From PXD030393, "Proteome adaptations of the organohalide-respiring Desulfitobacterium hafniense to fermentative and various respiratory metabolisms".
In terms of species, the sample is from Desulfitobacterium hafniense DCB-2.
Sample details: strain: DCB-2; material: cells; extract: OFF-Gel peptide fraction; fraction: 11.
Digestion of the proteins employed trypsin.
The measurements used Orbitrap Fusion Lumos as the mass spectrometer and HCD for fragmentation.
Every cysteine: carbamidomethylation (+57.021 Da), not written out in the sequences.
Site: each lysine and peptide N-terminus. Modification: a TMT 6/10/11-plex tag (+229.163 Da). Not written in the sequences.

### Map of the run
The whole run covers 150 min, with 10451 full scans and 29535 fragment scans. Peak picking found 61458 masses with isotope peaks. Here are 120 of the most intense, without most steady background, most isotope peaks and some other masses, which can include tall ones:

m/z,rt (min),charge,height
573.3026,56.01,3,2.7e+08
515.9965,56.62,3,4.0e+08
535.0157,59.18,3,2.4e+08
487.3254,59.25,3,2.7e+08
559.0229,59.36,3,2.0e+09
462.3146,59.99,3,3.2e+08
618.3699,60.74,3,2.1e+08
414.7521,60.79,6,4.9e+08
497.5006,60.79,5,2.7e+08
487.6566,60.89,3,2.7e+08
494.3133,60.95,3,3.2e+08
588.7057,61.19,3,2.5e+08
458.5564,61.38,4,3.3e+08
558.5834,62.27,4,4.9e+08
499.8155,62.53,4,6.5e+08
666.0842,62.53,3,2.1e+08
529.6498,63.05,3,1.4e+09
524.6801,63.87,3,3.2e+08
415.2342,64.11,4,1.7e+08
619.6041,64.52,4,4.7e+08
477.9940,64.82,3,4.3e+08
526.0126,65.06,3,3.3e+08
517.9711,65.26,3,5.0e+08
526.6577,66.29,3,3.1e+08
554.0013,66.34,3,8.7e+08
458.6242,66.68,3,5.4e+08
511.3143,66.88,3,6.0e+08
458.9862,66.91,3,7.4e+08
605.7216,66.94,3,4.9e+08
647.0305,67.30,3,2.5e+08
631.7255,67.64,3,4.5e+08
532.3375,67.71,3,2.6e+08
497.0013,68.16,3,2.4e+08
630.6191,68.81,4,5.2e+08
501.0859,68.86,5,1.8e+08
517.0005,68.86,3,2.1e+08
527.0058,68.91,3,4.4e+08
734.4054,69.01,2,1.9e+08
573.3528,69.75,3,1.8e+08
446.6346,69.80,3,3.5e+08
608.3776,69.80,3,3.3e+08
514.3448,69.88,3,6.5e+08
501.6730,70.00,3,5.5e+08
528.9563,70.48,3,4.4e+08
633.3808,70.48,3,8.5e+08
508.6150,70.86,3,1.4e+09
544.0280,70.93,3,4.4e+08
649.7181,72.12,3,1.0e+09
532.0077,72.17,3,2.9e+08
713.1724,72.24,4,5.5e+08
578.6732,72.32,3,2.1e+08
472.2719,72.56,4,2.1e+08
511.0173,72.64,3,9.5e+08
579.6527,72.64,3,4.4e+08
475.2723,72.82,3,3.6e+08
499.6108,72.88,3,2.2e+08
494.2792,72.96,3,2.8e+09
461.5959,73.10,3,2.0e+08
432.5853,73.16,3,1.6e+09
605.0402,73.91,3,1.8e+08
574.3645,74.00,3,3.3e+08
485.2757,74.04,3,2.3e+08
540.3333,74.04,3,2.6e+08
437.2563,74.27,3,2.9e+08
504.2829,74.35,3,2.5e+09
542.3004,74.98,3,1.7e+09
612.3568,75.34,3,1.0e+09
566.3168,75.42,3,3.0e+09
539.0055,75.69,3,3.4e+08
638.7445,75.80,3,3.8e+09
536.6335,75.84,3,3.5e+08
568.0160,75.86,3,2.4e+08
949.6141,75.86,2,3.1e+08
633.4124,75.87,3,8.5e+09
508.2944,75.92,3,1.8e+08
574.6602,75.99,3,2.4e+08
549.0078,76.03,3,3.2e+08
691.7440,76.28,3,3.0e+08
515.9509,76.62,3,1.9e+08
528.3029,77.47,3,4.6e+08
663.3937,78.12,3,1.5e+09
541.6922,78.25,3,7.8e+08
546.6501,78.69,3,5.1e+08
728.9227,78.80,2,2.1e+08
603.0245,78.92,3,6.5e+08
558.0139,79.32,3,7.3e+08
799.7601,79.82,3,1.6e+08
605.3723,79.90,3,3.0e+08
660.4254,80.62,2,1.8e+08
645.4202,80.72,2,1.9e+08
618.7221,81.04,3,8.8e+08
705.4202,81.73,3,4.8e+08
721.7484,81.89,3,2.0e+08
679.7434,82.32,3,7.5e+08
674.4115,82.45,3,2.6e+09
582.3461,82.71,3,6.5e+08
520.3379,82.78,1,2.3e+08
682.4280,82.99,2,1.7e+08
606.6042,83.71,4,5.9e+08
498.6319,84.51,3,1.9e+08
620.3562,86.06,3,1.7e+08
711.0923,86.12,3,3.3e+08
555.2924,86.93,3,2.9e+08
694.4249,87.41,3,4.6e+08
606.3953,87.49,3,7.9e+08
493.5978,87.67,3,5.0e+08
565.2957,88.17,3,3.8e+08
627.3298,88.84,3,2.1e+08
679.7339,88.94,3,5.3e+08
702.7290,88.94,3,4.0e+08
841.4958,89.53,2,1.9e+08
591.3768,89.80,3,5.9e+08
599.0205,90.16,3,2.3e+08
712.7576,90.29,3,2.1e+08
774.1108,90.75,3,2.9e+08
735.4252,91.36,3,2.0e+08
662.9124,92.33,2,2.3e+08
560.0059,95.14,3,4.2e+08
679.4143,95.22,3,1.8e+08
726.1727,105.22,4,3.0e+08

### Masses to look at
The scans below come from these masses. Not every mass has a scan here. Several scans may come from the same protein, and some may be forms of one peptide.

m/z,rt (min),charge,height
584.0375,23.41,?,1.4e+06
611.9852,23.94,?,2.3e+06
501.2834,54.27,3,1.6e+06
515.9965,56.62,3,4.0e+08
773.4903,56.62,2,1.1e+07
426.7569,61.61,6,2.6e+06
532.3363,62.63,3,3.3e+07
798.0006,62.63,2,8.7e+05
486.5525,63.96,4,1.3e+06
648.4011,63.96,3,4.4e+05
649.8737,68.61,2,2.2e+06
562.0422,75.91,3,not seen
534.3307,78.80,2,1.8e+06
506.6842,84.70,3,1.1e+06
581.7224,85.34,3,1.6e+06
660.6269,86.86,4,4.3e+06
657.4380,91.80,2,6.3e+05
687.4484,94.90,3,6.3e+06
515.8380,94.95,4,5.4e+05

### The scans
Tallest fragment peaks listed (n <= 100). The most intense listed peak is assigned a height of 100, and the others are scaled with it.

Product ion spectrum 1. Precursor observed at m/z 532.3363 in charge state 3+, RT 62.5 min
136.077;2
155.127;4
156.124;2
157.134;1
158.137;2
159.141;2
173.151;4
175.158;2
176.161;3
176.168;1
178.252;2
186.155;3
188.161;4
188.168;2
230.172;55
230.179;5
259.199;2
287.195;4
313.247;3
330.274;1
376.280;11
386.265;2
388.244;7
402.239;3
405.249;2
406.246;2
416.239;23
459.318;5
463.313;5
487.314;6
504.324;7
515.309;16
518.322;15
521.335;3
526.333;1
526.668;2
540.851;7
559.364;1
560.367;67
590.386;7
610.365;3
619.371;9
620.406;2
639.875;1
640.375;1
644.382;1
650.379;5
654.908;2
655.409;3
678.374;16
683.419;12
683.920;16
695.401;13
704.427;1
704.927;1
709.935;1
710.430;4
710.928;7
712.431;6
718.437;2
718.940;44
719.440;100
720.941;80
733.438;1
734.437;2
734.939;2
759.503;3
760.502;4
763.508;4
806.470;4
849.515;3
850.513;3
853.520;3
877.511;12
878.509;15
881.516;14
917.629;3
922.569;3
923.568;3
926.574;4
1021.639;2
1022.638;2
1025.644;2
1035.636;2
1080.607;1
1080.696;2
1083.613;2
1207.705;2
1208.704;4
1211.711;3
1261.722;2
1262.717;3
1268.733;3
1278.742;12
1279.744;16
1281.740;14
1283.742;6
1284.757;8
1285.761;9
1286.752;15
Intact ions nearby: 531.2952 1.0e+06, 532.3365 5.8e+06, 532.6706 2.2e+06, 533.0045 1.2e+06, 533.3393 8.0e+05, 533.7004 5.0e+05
Top candidate: GEVYKPSK (0.99)
From: DUF4317 family protein (Dhaf_2494, B8FUA8)
Peak identities:
376.280: y1
463.313: y2
560.367: y3
917.629: y4
459.318: y4 2+
1080.696: y5
540.851: y5 2+
590.386: y6 2+
654.908: y7 2+
287.195: b1
416.239: b2
515.309: b3
678.374: b4
1035.636: b5
518.322: b5 2+
610.365: b7 2+
259.199: a1
388.244: a2
487.314: a3
650.379: a4
526.333: parent-H2O 3+
620.406: int VYK
136.077: imm. Y
230.172: intact tag
526.668: parent-H2O 3+ isotope
655.409: y7 2+ isotope

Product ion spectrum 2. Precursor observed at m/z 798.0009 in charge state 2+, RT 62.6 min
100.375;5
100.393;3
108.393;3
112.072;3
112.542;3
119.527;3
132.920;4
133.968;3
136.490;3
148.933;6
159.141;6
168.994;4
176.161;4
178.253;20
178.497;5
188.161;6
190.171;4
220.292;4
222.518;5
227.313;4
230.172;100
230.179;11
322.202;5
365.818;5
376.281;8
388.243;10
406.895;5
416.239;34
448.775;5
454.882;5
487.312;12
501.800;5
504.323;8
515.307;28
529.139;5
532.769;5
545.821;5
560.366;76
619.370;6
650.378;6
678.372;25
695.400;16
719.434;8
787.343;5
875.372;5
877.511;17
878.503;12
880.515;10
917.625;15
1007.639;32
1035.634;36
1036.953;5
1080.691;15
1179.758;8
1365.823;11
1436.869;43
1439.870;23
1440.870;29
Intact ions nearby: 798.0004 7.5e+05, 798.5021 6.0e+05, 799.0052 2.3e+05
The same neutral mass as scan 1, in a different charge state and at about the same time. Shared peaks include that scan's b2, b3, b4, b5, y1, y3, y4 and y5.
Top candidate: GEVYKPSK (0.95)
From: DUF4317 family protein (Dhaf_2494, B8FUA8)
Peak identities:
376.281: y1
560.366: y3
917.625: y4
1080.691: y5
1179.758: y6
416.239: b2
515.307: b3
678.372: b4
1035.634: b5
388.243: a2
487.312: a3
650.378: a4
1007.639: a5
230.172: intact tag

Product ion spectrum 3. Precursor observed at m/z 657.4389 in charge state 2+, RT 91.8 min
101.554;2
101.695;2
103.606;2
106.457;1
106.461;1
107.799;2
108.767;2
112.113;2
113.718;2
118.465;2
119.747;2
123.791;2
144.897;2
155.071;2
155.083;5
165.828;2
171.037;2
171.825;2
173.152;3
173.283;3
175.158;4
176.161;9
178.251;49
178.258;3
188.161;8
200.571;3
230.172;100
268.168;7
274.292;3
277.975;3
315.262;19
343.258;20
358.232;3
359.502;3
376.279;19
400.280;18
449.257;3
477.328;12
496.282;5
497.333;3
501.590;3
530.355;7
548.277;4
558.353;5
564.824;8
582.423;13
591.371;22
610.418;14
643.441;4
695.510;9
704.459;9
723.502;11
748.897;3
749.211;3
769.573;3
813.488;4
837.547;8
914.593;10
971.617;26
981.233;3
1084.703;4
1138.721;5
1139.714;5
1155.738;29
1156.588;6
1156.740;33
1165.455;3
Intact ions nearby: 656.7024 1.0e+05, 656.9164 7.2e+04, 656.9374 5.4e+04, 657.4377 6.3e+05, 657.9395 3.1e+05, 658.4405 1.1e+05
Top candidate: LGPLINTK (0.99)
From: FMN-binding domain protein (Dhaf_0738, B8FW16)
Peak identities:
376.279: y1
477.328: y2
591.371: y3
704.459: y4
914.593: y6
971.617: y7
343.258: b1
400.280: b2
497.333: b3
610.418: b4
723.502: b5
837.547: b6
315.262: a1
582.423: a4
695.510: a5
268.168: int GPL
230.172: intact tag

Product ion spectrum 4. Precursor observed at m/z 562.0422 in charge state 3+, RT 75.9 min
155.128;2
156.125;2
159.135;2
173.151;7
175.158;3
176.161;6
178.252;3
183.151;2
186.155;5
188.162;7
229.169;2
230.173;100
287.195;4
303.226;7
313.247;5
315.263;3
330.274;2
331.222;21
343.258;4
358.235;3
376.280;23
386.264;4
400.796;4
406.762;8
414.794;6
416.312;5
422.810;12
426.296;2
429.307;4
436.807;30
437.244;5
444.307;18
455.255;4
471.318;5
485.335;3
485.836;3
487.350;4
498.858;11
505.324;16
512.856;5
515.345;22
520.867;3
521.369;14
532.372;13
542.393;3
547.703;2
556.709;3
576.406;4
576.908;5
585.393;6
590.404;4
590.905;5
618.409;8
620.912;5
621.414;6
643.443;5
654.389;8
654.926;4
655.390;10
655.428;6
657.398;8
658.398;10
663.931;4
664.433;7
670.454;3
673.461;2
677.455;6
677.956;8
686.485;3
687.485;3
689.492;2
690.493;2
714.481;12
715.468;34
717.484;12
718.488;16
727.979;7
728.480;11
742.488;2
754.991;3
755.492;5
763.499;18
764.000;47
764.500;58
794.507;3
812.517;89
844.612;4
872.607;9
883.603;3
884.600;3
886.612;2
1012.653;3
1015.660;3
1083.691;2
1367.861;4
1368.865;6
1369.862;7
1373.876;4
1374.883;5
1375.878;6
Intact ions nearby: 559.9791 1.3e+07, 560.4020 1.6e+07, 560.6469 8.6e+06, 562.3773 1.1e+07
Top candidate: TLAKPPLEK (0.99)
From: DNA helicase RecQ (Dhaf_2928, B8FYM8)
Peak identities:
376.280: y1
505.324: y2
618.409: y3
715.468: y4
358.235: y4 2+
812.517: y5
406.762: y5 2+
585.393: y6 2+
620.912: y7 2+
677.455: y8 2+
331.222: b1
444.307: b2
515.345: b3
872.607: b4
436.807: b4 2+
485.335: b5 2+
590.404: b7 2+
654.926: b8 2+
794.507: y5-H2O
426.296: b2-H2O
303.226: a1
416.312: a2
487.350: a3
844.612: a4
437.244: int PPLE
542.393: int LAK
230.173: intact tag
485.836: b5 2+ isotope
590.905: b7 2+ isotope
621.414: y7 2+ isotope
655.428: b8 2+ isotope
677.956: y8 2+ isotope

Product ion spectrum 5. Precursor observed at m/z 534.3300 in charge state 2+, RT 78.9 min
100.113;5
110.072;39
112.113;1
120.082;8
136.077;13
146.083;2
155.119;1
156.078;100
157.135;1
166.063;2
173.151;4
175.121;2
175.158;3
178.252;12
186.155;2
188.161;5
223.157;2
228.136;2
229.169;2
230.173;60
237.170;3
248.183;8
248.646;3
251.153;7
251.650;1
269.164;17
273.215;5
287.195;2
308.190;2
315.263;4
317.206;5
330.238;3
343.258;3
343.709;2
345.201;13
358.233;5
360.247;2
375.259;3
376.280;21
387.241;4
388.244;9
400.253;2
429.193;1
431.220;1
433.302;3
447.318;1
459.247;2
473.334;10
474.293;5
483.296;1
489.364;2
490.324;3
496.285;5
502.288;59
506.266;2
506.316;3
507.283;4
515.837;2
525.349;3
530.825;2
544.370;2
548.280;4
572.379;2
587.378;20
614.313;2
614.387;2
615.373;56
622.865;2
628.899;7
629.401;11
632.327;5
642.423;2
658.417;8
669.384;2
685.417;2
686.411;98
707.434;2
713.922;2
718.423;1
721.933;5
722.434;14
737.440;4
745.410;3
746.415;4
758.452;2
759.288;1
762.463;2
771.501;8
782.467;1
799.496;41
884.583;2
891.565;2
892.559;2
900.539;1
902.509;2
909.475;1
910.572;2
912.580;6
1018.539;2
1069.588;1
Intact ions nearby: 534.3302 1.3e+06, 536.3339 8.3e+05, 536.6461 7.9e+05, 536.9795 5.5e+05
Top candidate: SANIALLH (0.99)
From: Large ribosomal subunit protein uL2 (rplB, B8G1W9)
Peak identities:
156.078: y1
269.164: y2
317.206: b1
388.244: b2
502.288: b3
615.373: b4
686.411: b5
799.496: b6
912.580: b7
251.153: y2-H2O
669.384: b5-NH3
782.467: b6-NH3
360.247: a2
474.293: a3
587.378: a4
658.417: a5
771.501: a6
884.583: a7
228.136: int NI
110.072: imm. H
230.173: intact tag

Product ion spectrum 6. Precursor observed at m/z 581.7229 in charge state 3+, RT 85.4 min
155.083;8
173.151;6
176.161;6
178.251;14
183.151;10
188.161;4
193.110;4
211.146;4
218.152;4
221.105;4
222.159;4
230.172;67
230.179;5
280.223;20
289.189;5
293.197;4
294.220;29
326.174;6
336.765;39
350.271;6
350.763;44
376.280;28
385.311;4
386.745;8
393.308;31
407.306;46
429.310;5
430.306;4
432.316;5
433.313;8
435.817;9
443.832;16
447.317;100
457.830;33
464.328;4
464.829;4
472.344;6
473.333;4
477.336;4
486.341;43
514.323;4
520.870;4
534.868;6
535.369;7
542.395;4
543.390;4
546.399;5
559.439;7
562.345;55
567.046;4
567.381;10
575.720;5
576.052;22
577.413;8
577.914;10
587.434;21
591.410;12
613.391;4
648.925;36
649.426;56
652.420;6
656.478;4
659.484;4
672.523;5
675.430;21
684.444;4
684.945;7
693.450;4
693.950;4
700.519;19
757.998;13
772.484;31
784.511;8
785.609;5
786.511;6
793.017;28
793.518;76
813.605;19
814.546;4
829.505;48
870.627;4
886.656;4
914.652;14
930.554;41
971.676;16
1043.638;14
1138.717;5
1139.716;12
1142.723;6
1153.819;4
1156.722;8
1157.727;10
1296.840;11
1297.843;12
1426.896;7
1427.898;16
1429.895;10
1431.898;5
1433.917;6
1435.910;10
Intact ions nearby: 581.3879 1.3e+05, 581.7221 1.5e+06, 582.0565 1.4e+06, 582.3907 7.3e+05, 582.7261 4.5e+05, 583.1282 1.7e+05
Top candidate: KLLTGPLDAK (0.99)
From: DUF4317 family protein (Dhaf_2494, B8FUA8)
Peak identities:
376.280: y1
447.317: y2
562.345: y3
675.430: y4
772.484: y5
386.745: y5 2+
829.505: y6
930.554: y7
1043.638: y8
1156.722: y9
587.434: b1
294.220: b1 2+
700.519: b2
350.763: b2 2+
813.605: b3
407.306: b3 2+
914.652: b4
457.830: b4 2+
971.676: b5
486.341: b5 2+
534.868: b6 2+
591.410: b7 2+
1296.840: b8
648.925: b8 2+
684.444: b9 2+
429.310: y2-H2O
1138.717: y9-H2O
477.336: b5-H2O 2+
559.439: a1
672.523: a2
785.609: a3
886.656: a4
575.720: parent-H2O 3+
576.052: parent-NH3 3+
155.083: int GP
183.151: int PL-CO
211.146: int PL
326.174: int PLD
230.172: intact tag
535.369: b6 2+ isotope
649.426: b8 2+ isotope
684.945: b9 2+ isotope
1157.727: y9 isotope
1297.843: b8 isotope

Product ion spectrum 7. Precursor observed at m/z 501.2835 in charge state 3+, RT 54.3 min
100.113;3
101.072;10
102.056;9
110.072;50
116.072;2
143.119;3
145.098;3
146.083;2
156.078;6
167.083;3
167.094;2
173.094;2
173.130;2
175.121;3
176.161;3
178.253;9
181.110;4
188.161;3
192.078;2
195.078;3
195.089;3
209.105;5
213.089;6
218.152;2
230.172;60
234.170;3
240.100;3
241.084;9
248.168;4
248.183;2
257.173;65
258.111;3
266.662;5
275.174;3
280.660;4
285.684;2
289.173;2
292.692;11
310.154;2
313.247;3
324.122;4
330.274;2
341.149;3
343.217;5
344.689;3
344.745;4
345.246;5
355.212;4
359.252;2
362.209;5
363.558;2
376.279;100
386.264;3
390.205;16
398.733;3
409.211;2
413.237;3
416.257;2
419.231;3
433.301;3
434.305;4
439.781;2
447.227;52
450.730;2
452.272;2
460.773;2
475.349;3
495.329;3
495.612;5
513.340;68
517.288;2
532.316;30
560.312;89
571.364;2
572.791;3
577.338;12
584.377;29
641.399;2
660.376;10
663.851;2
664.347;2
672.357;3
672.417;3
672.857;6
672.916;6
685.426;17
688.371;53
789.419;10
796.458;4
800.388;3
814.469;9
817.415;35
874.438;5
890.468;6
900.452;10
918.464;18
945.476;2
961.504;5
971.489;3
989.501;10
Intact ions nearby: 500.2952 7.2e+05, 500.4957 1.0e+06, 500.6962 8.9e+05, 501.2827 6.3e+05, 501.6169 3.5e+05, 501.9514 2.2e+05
Top candidate: CGLQETAHK (0.99)
From: FMN-binding domain protein (Dhaf_0738, B8FW16)
Peak identities:
376.279: y1
513.340: y2
257.173: y2 2+
584.377: y3
292.692: y3 2+
685.426: y4
343.217: y4 2+
814.469: y5
390.205: b1
447.227: b2
560.312: b3
688.371: b4
817.415: b5
918.464: b6
989.501: b7
359.252: y1-NH3
495.329: y2-H2O
796.458: y5-H2O
398.733: y5-H2O 2+
800.388: b5-NH3
900.452: b6-H2O
971.489: b7-H2O
362.209: a1
419.231: a2
532.316: a3
660.376: a4
789.419: a5
890.468: a6
961.504: a7
495.612: parent-NH3 3+
145.098: int TA-CO
173.094: int TA
181.110: int AH-CO
209.105: int AH
240.100: int QE-H2O
258.111: int QE
310.154: int TAH
101.072: imm. Q
102.056: imm. E
110.072: imm. H
230.172: intact tag

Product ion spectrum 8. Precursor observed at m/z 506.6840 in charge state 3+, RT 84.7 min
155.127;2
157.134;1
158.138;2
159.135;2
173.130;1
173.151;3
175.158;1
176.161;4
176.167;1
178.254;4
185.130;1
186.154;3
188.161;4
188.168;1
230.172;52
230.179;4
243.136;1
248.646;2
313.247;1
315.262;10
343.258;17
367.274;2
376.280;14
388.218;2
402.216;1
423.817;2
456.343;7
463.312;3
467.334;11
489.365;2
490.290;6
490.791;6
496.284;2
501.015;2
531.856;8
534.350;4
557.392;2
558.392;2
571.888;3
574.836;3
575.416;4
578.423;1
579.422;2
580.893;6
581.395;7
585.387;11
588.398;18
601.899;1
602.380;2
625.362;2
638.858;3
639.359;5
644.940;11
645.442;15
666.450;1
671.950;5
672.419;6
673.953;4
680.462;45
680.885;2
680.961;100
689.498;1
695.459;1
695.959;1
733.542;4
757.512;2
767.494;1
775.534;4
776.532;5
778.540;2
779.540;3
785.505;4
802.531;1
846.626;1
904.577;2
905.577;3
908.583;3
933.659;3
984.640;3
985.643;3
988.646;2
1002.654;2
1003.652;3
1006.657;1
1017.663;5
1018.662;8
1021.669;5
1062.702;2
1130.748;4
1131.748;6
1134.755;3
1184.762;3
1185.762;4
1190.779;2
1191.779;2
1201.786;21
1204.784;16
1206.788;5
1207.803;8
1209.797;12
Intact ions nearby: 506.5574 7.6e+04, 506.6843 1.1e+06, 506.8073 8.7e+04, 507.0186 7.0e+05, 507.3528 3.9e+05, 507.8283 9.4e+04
Top candidate: LLESIKK (0.99)
From: Transcriptional regulator, MarR family (Dhaf_2017, B8FRD9)
Peak identities:
376.280: y1
733.542: y2
367.274: y2 2+
846.626: y3
423.817: y3 2+
933.659: y4
467.334: y4 2+
1062.702: y5
531.856: y5 2+
588.398: y6 2+
343.258: b1
456.343: b2
585.387: b3
672.419: b4
785.505: b5
571.888: b6 2+
767.494: b5-H2O
315.262: a1
557.392: a3
757.512: a5
558.392: int SIK
230.172: intact tag

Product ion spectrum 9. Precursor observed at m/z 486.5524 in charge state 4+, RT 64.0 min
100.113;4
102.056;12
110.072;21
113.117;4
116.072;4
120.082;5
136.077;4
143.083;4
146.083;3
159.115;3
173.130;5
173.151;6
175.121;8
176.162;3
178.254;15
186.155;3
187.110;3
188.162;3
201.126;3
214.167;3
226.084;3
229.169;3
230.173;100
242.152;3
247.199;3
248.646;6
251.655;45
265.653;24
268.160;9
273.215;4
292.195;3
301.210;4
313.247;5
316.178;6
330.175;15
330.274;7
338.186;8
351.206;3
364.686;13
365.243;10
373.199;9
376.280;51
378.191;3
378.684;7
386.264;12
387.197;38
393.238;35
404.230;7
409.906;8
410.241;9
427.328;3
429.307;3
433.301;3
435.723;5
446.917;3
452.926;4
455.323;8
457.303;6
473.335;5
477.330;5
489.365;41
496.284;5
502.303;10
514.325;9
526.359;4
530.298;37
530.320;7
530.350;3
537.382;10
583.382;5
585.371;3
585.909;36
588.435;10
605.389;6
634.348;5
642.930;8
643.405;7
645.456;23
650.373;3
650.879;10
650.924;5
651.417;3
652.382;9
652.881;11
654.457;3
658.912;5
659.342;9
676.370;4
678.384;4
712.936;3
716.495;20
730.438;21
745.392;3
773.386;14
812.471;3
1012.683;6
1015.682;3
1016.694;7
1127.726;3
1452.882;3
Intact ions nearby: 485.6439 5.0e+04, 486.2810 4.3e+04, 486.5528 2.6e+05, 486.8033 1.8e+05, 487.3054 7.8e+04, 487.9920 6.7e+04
Top candidate: YHENPKAGVLK (0.99)
From: Sulfite reductase, dissimilatory-type beta subunit (Dhaf_0253, B8G0Q2)
Peak identities:
376.280: y1
489.365: y2
588.435: y3
645.456: y4
716.495: y5
537.382: y6 2+
585.909: y7 2+
642.930: y8 2+
393.238: b1
530.298: b2
265.653: b2 2+
659.342: b3
330.175: b3 2+
773.386: b4
387.197: b4 2+
435.723: b5 2+
409.906: b6 3+
678.384: b8 2+
378.191: b4-H2O 2+
378.684: b4-NH3 2+
365.243: a1
502.303: a2
745.392: a4
427.328: int PK-CO
429.307: int KA
455.323: int PK
526.359: int PKA
583.382: int PKAG
102.056: imm. E
110.072: imm. H
136.077: imm. Y
230.173: intact tag
410.241: b6 3+ isotope

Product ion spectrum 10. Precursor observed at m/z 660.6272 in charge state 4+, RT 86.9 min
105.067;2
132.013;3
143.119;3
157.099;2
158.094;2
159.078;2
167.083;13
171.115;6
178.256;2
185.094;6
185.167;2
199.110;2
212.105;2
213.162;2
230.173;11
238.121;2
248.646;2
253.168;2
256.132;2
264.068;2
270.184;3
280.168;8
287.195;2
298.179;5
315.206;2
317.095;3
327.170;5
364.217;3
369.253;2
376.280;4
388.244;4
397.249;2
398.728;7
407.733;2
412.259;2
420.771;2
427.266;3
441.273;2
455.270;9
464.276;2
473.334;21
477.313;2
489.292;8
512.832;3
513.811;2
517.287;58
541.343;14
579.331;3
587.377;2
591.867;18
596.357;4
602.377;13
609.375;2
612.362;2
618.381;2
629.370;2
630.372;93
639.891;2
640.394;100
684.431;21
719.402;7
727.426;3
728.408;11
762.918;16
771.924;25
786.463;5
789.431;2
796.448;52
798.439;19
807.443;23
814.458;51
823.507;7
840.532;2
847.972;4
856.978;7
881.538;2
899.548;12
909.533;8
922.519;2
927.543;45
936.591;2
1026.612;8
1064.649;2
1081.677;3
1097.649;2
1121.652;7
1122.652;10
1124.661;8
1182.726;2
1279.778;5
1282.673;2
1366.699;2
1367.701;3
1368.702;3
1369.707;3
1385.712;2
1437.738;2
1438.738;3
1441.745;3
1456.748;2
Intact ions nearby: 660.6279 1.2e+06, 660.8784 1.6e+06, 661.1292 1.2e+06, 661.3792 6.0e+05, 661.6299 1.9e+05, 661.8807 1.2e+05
Top candidate: unassigned

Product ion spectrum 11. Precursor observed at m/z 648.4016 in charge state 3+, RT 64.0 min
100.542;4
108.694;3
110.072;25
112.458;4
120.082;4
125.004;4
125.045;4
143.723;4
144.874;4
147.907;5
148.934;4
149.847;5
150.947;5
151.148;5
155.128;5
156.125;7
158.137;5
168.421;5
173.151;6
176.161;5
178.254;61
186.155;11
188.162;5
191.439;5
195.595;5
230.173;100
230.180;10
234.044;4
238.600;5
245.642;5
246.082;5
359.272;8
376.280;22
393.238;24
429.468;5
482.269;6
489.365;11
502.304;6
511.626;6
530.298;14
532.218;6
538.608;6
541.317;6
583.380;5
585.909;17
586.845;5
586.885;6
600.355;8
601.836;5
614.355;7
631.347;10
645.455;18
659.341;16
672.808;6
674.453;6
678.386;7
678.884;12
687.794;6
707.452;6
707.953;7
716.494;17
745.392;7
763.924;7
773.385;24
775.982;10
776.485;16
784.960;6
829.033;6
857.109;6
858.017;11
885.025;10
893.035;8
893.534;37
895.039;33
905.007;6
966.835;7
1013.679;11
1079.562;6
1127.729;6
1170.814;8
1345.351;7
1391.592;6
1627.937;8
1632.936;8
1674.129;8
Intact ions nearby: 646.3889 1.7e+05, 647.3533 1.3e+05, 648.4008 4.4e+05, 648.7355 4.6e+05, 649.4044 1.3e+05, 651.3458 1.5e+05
Same neutral mass as scan 9, in a different charge state and at about the same time. Shared peaks include that scan's b3, b4, b8 2+, y1, y2, y4, y5 and y7 2+.
Top candidate: YHENPKAGVLK (0.99)
From: Sulfite reductase, dissimilatory-type beta subunit (Dhaf_0253, B8G0Q2)
Peak identities:
376.280: y1
489.365: y2
645.455: y4
716.494: y5
1170.814: y7
585.909: y7 2+
707.452: y9 2+
775.982: y10 2+
393.238: b1
530.298: b2
659.341: b3
773.385: b4
614.355: b6 2+
678.386: b8 2+
502.304: a2
631.347: a3
745.392: a4
583.380: int PKAG
110.072: imm. H
230.173: intact tag
707.953: y9 2+ isotope
776.485: y10 2+ isotope

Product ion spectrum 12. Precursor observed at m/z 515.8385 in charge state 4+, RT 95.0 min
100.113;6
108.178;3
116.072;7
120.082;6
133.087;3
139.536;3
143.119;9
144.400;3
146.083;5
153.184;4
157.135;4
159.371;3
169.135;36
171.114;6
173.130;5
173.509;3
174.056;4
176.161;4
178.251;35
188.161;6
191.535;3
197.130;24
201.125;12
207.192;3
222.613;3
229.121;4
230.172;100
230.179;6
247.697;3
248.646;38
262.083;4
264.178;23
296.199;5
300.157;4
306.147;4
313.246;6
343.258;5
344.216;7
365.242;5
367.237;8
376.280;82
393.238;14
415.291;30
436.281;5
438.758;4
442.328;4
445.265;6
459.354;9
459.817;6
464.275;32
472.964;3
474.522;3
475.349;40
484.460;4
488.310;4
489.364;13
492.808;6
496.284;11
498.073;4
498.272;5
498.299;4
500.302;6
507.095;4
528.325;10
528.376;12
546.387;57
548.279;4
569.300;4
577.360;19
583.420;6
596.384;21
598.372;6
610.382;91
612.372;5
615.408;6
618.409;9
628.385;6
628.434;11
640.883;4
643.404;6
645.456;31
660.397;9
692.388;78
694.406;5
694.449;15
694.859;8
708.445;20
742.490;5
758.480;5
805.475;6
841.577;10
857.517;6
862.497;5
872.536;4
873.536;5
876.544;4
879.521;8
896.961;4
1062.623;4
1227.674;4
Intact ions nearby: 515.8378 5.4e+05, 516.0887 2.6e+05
Top candidate: YAIDIGKPVVAVK (0.99)
From: Thoeris protein ThsB TIR-like domain-containing protein (Dhaf_4659, B8FXQ5)
Peak identities:
376.280: y1
475.349: y2
546.387: y3
645.456: y4
841.577: y6
628.434: y8 2+
742.490: y10 2+
393.238: b1
464.275: b2
577.360: b3
692.388: b4
805.475: b5
862.497: b6
610.382: b7 2+
708.445: b9 2+
528.376: y3-H2O
365.242: a1
436.281: a2
143.119: int IG-CO
169.135: int PV-CO
171.114: int IG
197.130: int PV
201.125: int ID-CO
229.121: int ID
296.199: int PVV
300.157: int AID
367.237: int PVVA
415.291: int GK
643.404: int DIGK
230.172: intact tag

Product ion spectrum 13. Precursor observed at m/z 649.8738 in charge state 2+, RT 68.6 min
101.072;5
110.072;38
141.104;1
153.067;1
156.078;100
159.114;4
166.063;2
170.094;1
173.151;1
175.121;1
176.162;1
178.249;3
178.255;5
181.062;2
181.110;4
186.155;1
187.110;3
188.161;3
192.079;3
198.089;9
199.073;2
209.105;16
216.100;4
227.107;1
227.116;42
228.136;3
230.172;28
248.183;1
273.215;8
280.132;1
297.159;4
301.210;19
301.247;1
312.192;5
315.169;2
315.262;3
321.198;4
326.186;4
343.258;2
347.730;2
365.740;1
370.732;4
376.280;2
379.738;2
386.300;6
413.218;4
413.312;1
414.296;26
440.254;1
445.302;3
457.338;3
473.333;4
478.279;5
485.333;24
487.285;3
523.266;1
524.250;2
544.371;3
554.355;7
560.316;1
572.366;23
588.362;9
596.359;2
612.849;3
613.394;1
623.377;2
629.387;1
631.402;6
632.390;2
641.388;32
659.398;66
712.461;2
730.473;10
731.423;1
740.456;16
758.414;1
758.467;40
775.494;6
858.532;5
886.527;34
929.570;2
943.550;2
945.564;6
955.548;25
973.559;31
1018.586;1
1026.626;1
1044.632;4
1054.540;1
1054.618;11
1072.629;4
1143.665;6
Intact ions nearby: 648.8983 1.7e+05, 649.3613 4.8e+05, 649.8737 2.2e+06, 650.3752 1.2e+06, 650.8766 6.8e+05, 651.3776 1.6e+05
Top candidate: AIASSVQSVAH (0.99)
From: FMN-binding domain protein (Dhaf_0738, B8FW16)
Peak identities:
156.078: y1
227.116: y2
326.186: y3
413.218: y4
301.210: b1
414.296: b2
485.333: b3
572.366: b4
659.398: b5
758.467: b6
886.527: b7
973.559: b8
1072.629: b9
1143.665: b10
209.105: y2-H2O
523.266: y5-H2O
524.250: y5-NH3
554.355: b4-H2O
641.388: b5-H2O
740.456: b6-H2O
955.548: b8-H2O
1054.618: b9-H2O
273.215: a1
386.300: a2
457.338: a3
544.371: a4
631.402: a5
730.473: a6
858.532: a7
945.564: a8
1044.632: a9
159.114: int SV-CO
187.110: int SV
198.089: int QS-H2O
216.100: int QS
228.136: int VQ
297.159: int SVQ-H2O
315.169: int SVQ
101.072: imm. Q
110.072: imm. H
230.172: intact tag

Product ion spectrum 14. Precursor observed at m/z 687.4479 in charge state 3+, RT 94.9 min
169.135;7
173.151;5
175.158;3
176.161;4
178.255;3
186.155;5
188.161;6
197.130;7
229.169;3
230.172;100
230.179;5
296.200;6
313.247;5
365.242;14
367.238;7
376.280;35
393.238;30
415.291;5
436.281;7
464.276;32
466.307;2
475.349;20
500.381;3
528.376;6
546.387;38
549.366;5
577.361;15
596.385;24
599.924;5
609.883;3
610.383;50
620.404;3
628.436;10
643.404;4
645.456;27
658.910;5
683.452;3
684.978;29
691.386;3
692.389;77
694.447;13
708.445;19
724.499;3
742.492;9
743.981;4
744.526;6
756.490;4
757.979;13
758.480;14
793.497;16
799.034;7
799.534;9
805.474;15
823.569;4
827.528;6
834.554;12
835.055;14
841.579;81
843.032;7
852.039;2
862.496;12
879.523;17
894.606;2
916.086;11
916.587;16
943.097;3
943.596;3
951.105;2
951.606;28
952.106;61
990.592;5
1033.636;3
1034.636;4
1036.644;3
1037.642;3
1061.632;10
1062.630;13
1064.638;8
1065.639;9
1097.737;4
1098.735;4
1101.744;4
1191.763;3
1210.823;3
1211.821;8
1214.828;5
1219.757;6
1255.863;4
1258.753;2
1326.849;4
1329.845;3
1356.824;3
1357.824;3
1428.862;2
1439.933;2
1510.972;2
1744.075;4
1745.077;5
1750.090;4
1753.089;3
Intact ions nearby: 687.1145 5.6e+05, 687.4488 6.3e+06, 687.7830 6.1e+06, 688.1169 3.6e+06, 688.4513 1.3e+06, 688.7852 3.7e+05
Same neutral mass as scan 12, in a different charge state and at about the same time. Recurring here: that scan's b9 2+, y1, y2, y3, y4, y6, y8 2+ and y10 2+.
Top candidate: YAIDIGKPVVAVK (0.99)
From: Thoeris protein ThsB TIR-like domain-containing protein (Dhaf_4659, B8FXQ5)
Peak identities:
376.280: y1
475.349: y2
546.387: y3
645.456: y4
744.526: y5
841.579: y6
599.924: y7 2+
1255.863: y8
628.436: y8 2+
684.978: y9 2+
742.492: y10 2+
799.034: y11 2+
834.554: y12 2+
393.238: b1
464.276: b2
577.361: b3
692.389: b4
805.474: b5
862.496: b6
1219.757: b7
610.383: b7 2+
658.910: b8 2+
708.445: b9 2+
757.979: b10 2+
793.497: b11 2+
843.032: b12 2+
528.376: y3-H2O
365.242: a1
436.281: a2
549.366: a3
1191.763: a7
169.135: int PV-CO
197.130: int PV
296.200: int PVV
367.238: int PVVA
415.291: int GK
466.307: int PVVAV
643.404: int DIGK
230.172: intact tag
758.480: b10 2+ isotope
799.534: y11 2+ isotope
835.055: y12 2+ isotope

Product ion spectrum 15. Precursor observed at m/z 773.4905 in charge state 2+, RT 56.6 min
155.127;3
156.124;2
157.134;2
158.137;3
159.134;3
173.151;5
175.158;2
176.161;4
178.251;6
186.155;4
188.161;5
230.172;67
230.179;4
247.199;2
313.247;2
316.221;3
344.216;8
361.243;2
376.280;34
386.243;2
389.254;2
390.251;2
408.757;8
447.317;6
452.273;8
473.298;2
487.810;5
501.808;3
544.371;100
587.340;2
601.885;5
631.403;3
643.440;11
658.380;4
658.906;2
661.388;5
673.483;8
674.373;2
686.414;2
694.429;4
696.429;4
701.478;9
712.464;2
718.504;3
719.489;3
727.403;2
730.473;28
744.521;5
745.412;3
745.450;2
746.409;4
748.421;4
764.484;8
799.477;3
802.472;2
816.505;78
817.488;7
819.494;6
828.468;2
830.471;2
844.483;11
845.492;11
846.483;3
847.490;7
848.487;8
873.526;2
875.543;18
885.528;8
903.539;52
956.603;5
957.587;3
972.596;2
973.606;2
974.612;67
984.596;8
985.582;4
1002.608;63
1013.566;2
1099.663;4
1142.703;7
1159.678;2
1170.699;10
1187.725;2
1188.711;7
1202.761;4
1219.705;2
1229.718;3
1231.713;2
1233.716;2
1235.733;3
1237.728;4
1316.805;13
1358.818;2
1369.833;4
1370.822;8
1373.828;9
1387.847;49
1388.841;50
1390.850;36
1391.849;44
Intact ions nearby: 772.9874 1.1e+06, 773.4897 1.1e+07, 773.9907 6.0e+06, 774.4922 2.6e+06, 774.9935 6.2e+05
Top candidate: NKDSVPAK (0.99)
From: Large ribosomal subunit protein uL2 (rplB, B8G1W9)
Peak identities:
376.280: y1
447.317: y2
544.371: y3
643.440: y4
730.473: y5
1202.761: y7
601.885: y7 2+
344.216: b1
701.478: b2
816.505: b3
903.539: b4
452.273: b4 2+
1002.608: b5
501.808: b5 2+
1099.663: b6
1170.699: b7
712.464: y5-H2O
828.468: y6-NH3
799.477: b3-NH3
885.528: b4-H2O
984.596: b5-H2O
985.582: b5-NH3
316.221: a1
673.483: a2
875.543: a4
974.612: a5
1142.703: a7
764.484: parent-H2O 2+
473.298: int KD
230.172: intact tag

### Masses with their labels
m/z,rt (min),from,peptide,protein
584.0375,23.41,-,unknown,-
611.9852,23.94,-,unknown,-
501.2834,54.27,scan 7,CGLQETAHK,FMN-binding domain protein (B8FW16)
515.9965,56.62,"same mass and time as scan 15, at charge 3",NKDSVPAK,rplB
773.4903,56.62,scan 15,NKDSVPAK,rplB
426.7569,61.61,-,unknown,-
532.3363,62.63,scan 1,GEVYKPSK,DUF4317 family protein (B8FUA8)
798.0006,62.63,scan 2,GEVYKPSK,DUF4317 family protein (B8FUA8)
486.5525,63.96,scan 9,YHENPKAGVLK,"Sulfite reductase, dissimilatory-type beta subunit (B8G0Q2)"
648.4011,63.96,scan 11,YHENPKAGVLK,"Sulfite reductase, dissimilatory-type beta subunit (B8G0Q2)"
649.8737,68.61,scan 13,AIASSVQSVAH,FMN-binding domain protein (B8FW16)
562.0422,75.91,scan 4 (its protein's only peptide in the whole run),TLAKPPLEK,DNA helicase RecQ (B8FYM8) (rests on one peptide)
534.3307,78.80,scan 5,SANIALLH,rplB
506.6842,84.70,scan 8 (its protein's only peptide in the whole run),LLESIKK,"Transcriptional regulator, MarR family (B8FRD9) (rests on one peptide)"
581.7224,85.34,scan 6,KLLTGPLDAK,DUF4317 family protein (B8FUA8)
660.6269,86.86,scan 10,unknown,-
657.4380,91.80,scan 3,LGPLINTK,FMN-binding domain protein (B8FW16)
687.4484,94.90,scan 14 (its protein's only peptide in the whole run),YAIDIGKPVVAVK,Thoeris protein ThsB TIR-like domain-containing protein (B8FXQ5) (rests on one peptide)
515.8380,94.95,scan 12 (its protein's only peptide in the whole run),YAIDIGKPVVAVK,Thoeris protein ThsB TIR-like domain-containing protein (B8FXQ5) (rests on one peptide)

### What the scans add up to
- Scans 1, 2 and 6: 2 peptides of DUF4317 family protein (Dhaf_2494, B8FUA8). These scans cover residues 62-71 and 128-135 of its 387 residues.
- Scans 3, 7 and 13: 3 peptides of FMN-binding domain protein (Dhaf_0738, B8FW16). These scans cover residues 144-154, 269-277 and 376-383 of its 392 residues.
- Scans 5 and 15: 2 peptides of Large ribosomal subunit protein uL2 (rplB, B8G1W9). These scans cover residues 70-77 and 88-95 of its 276 residues.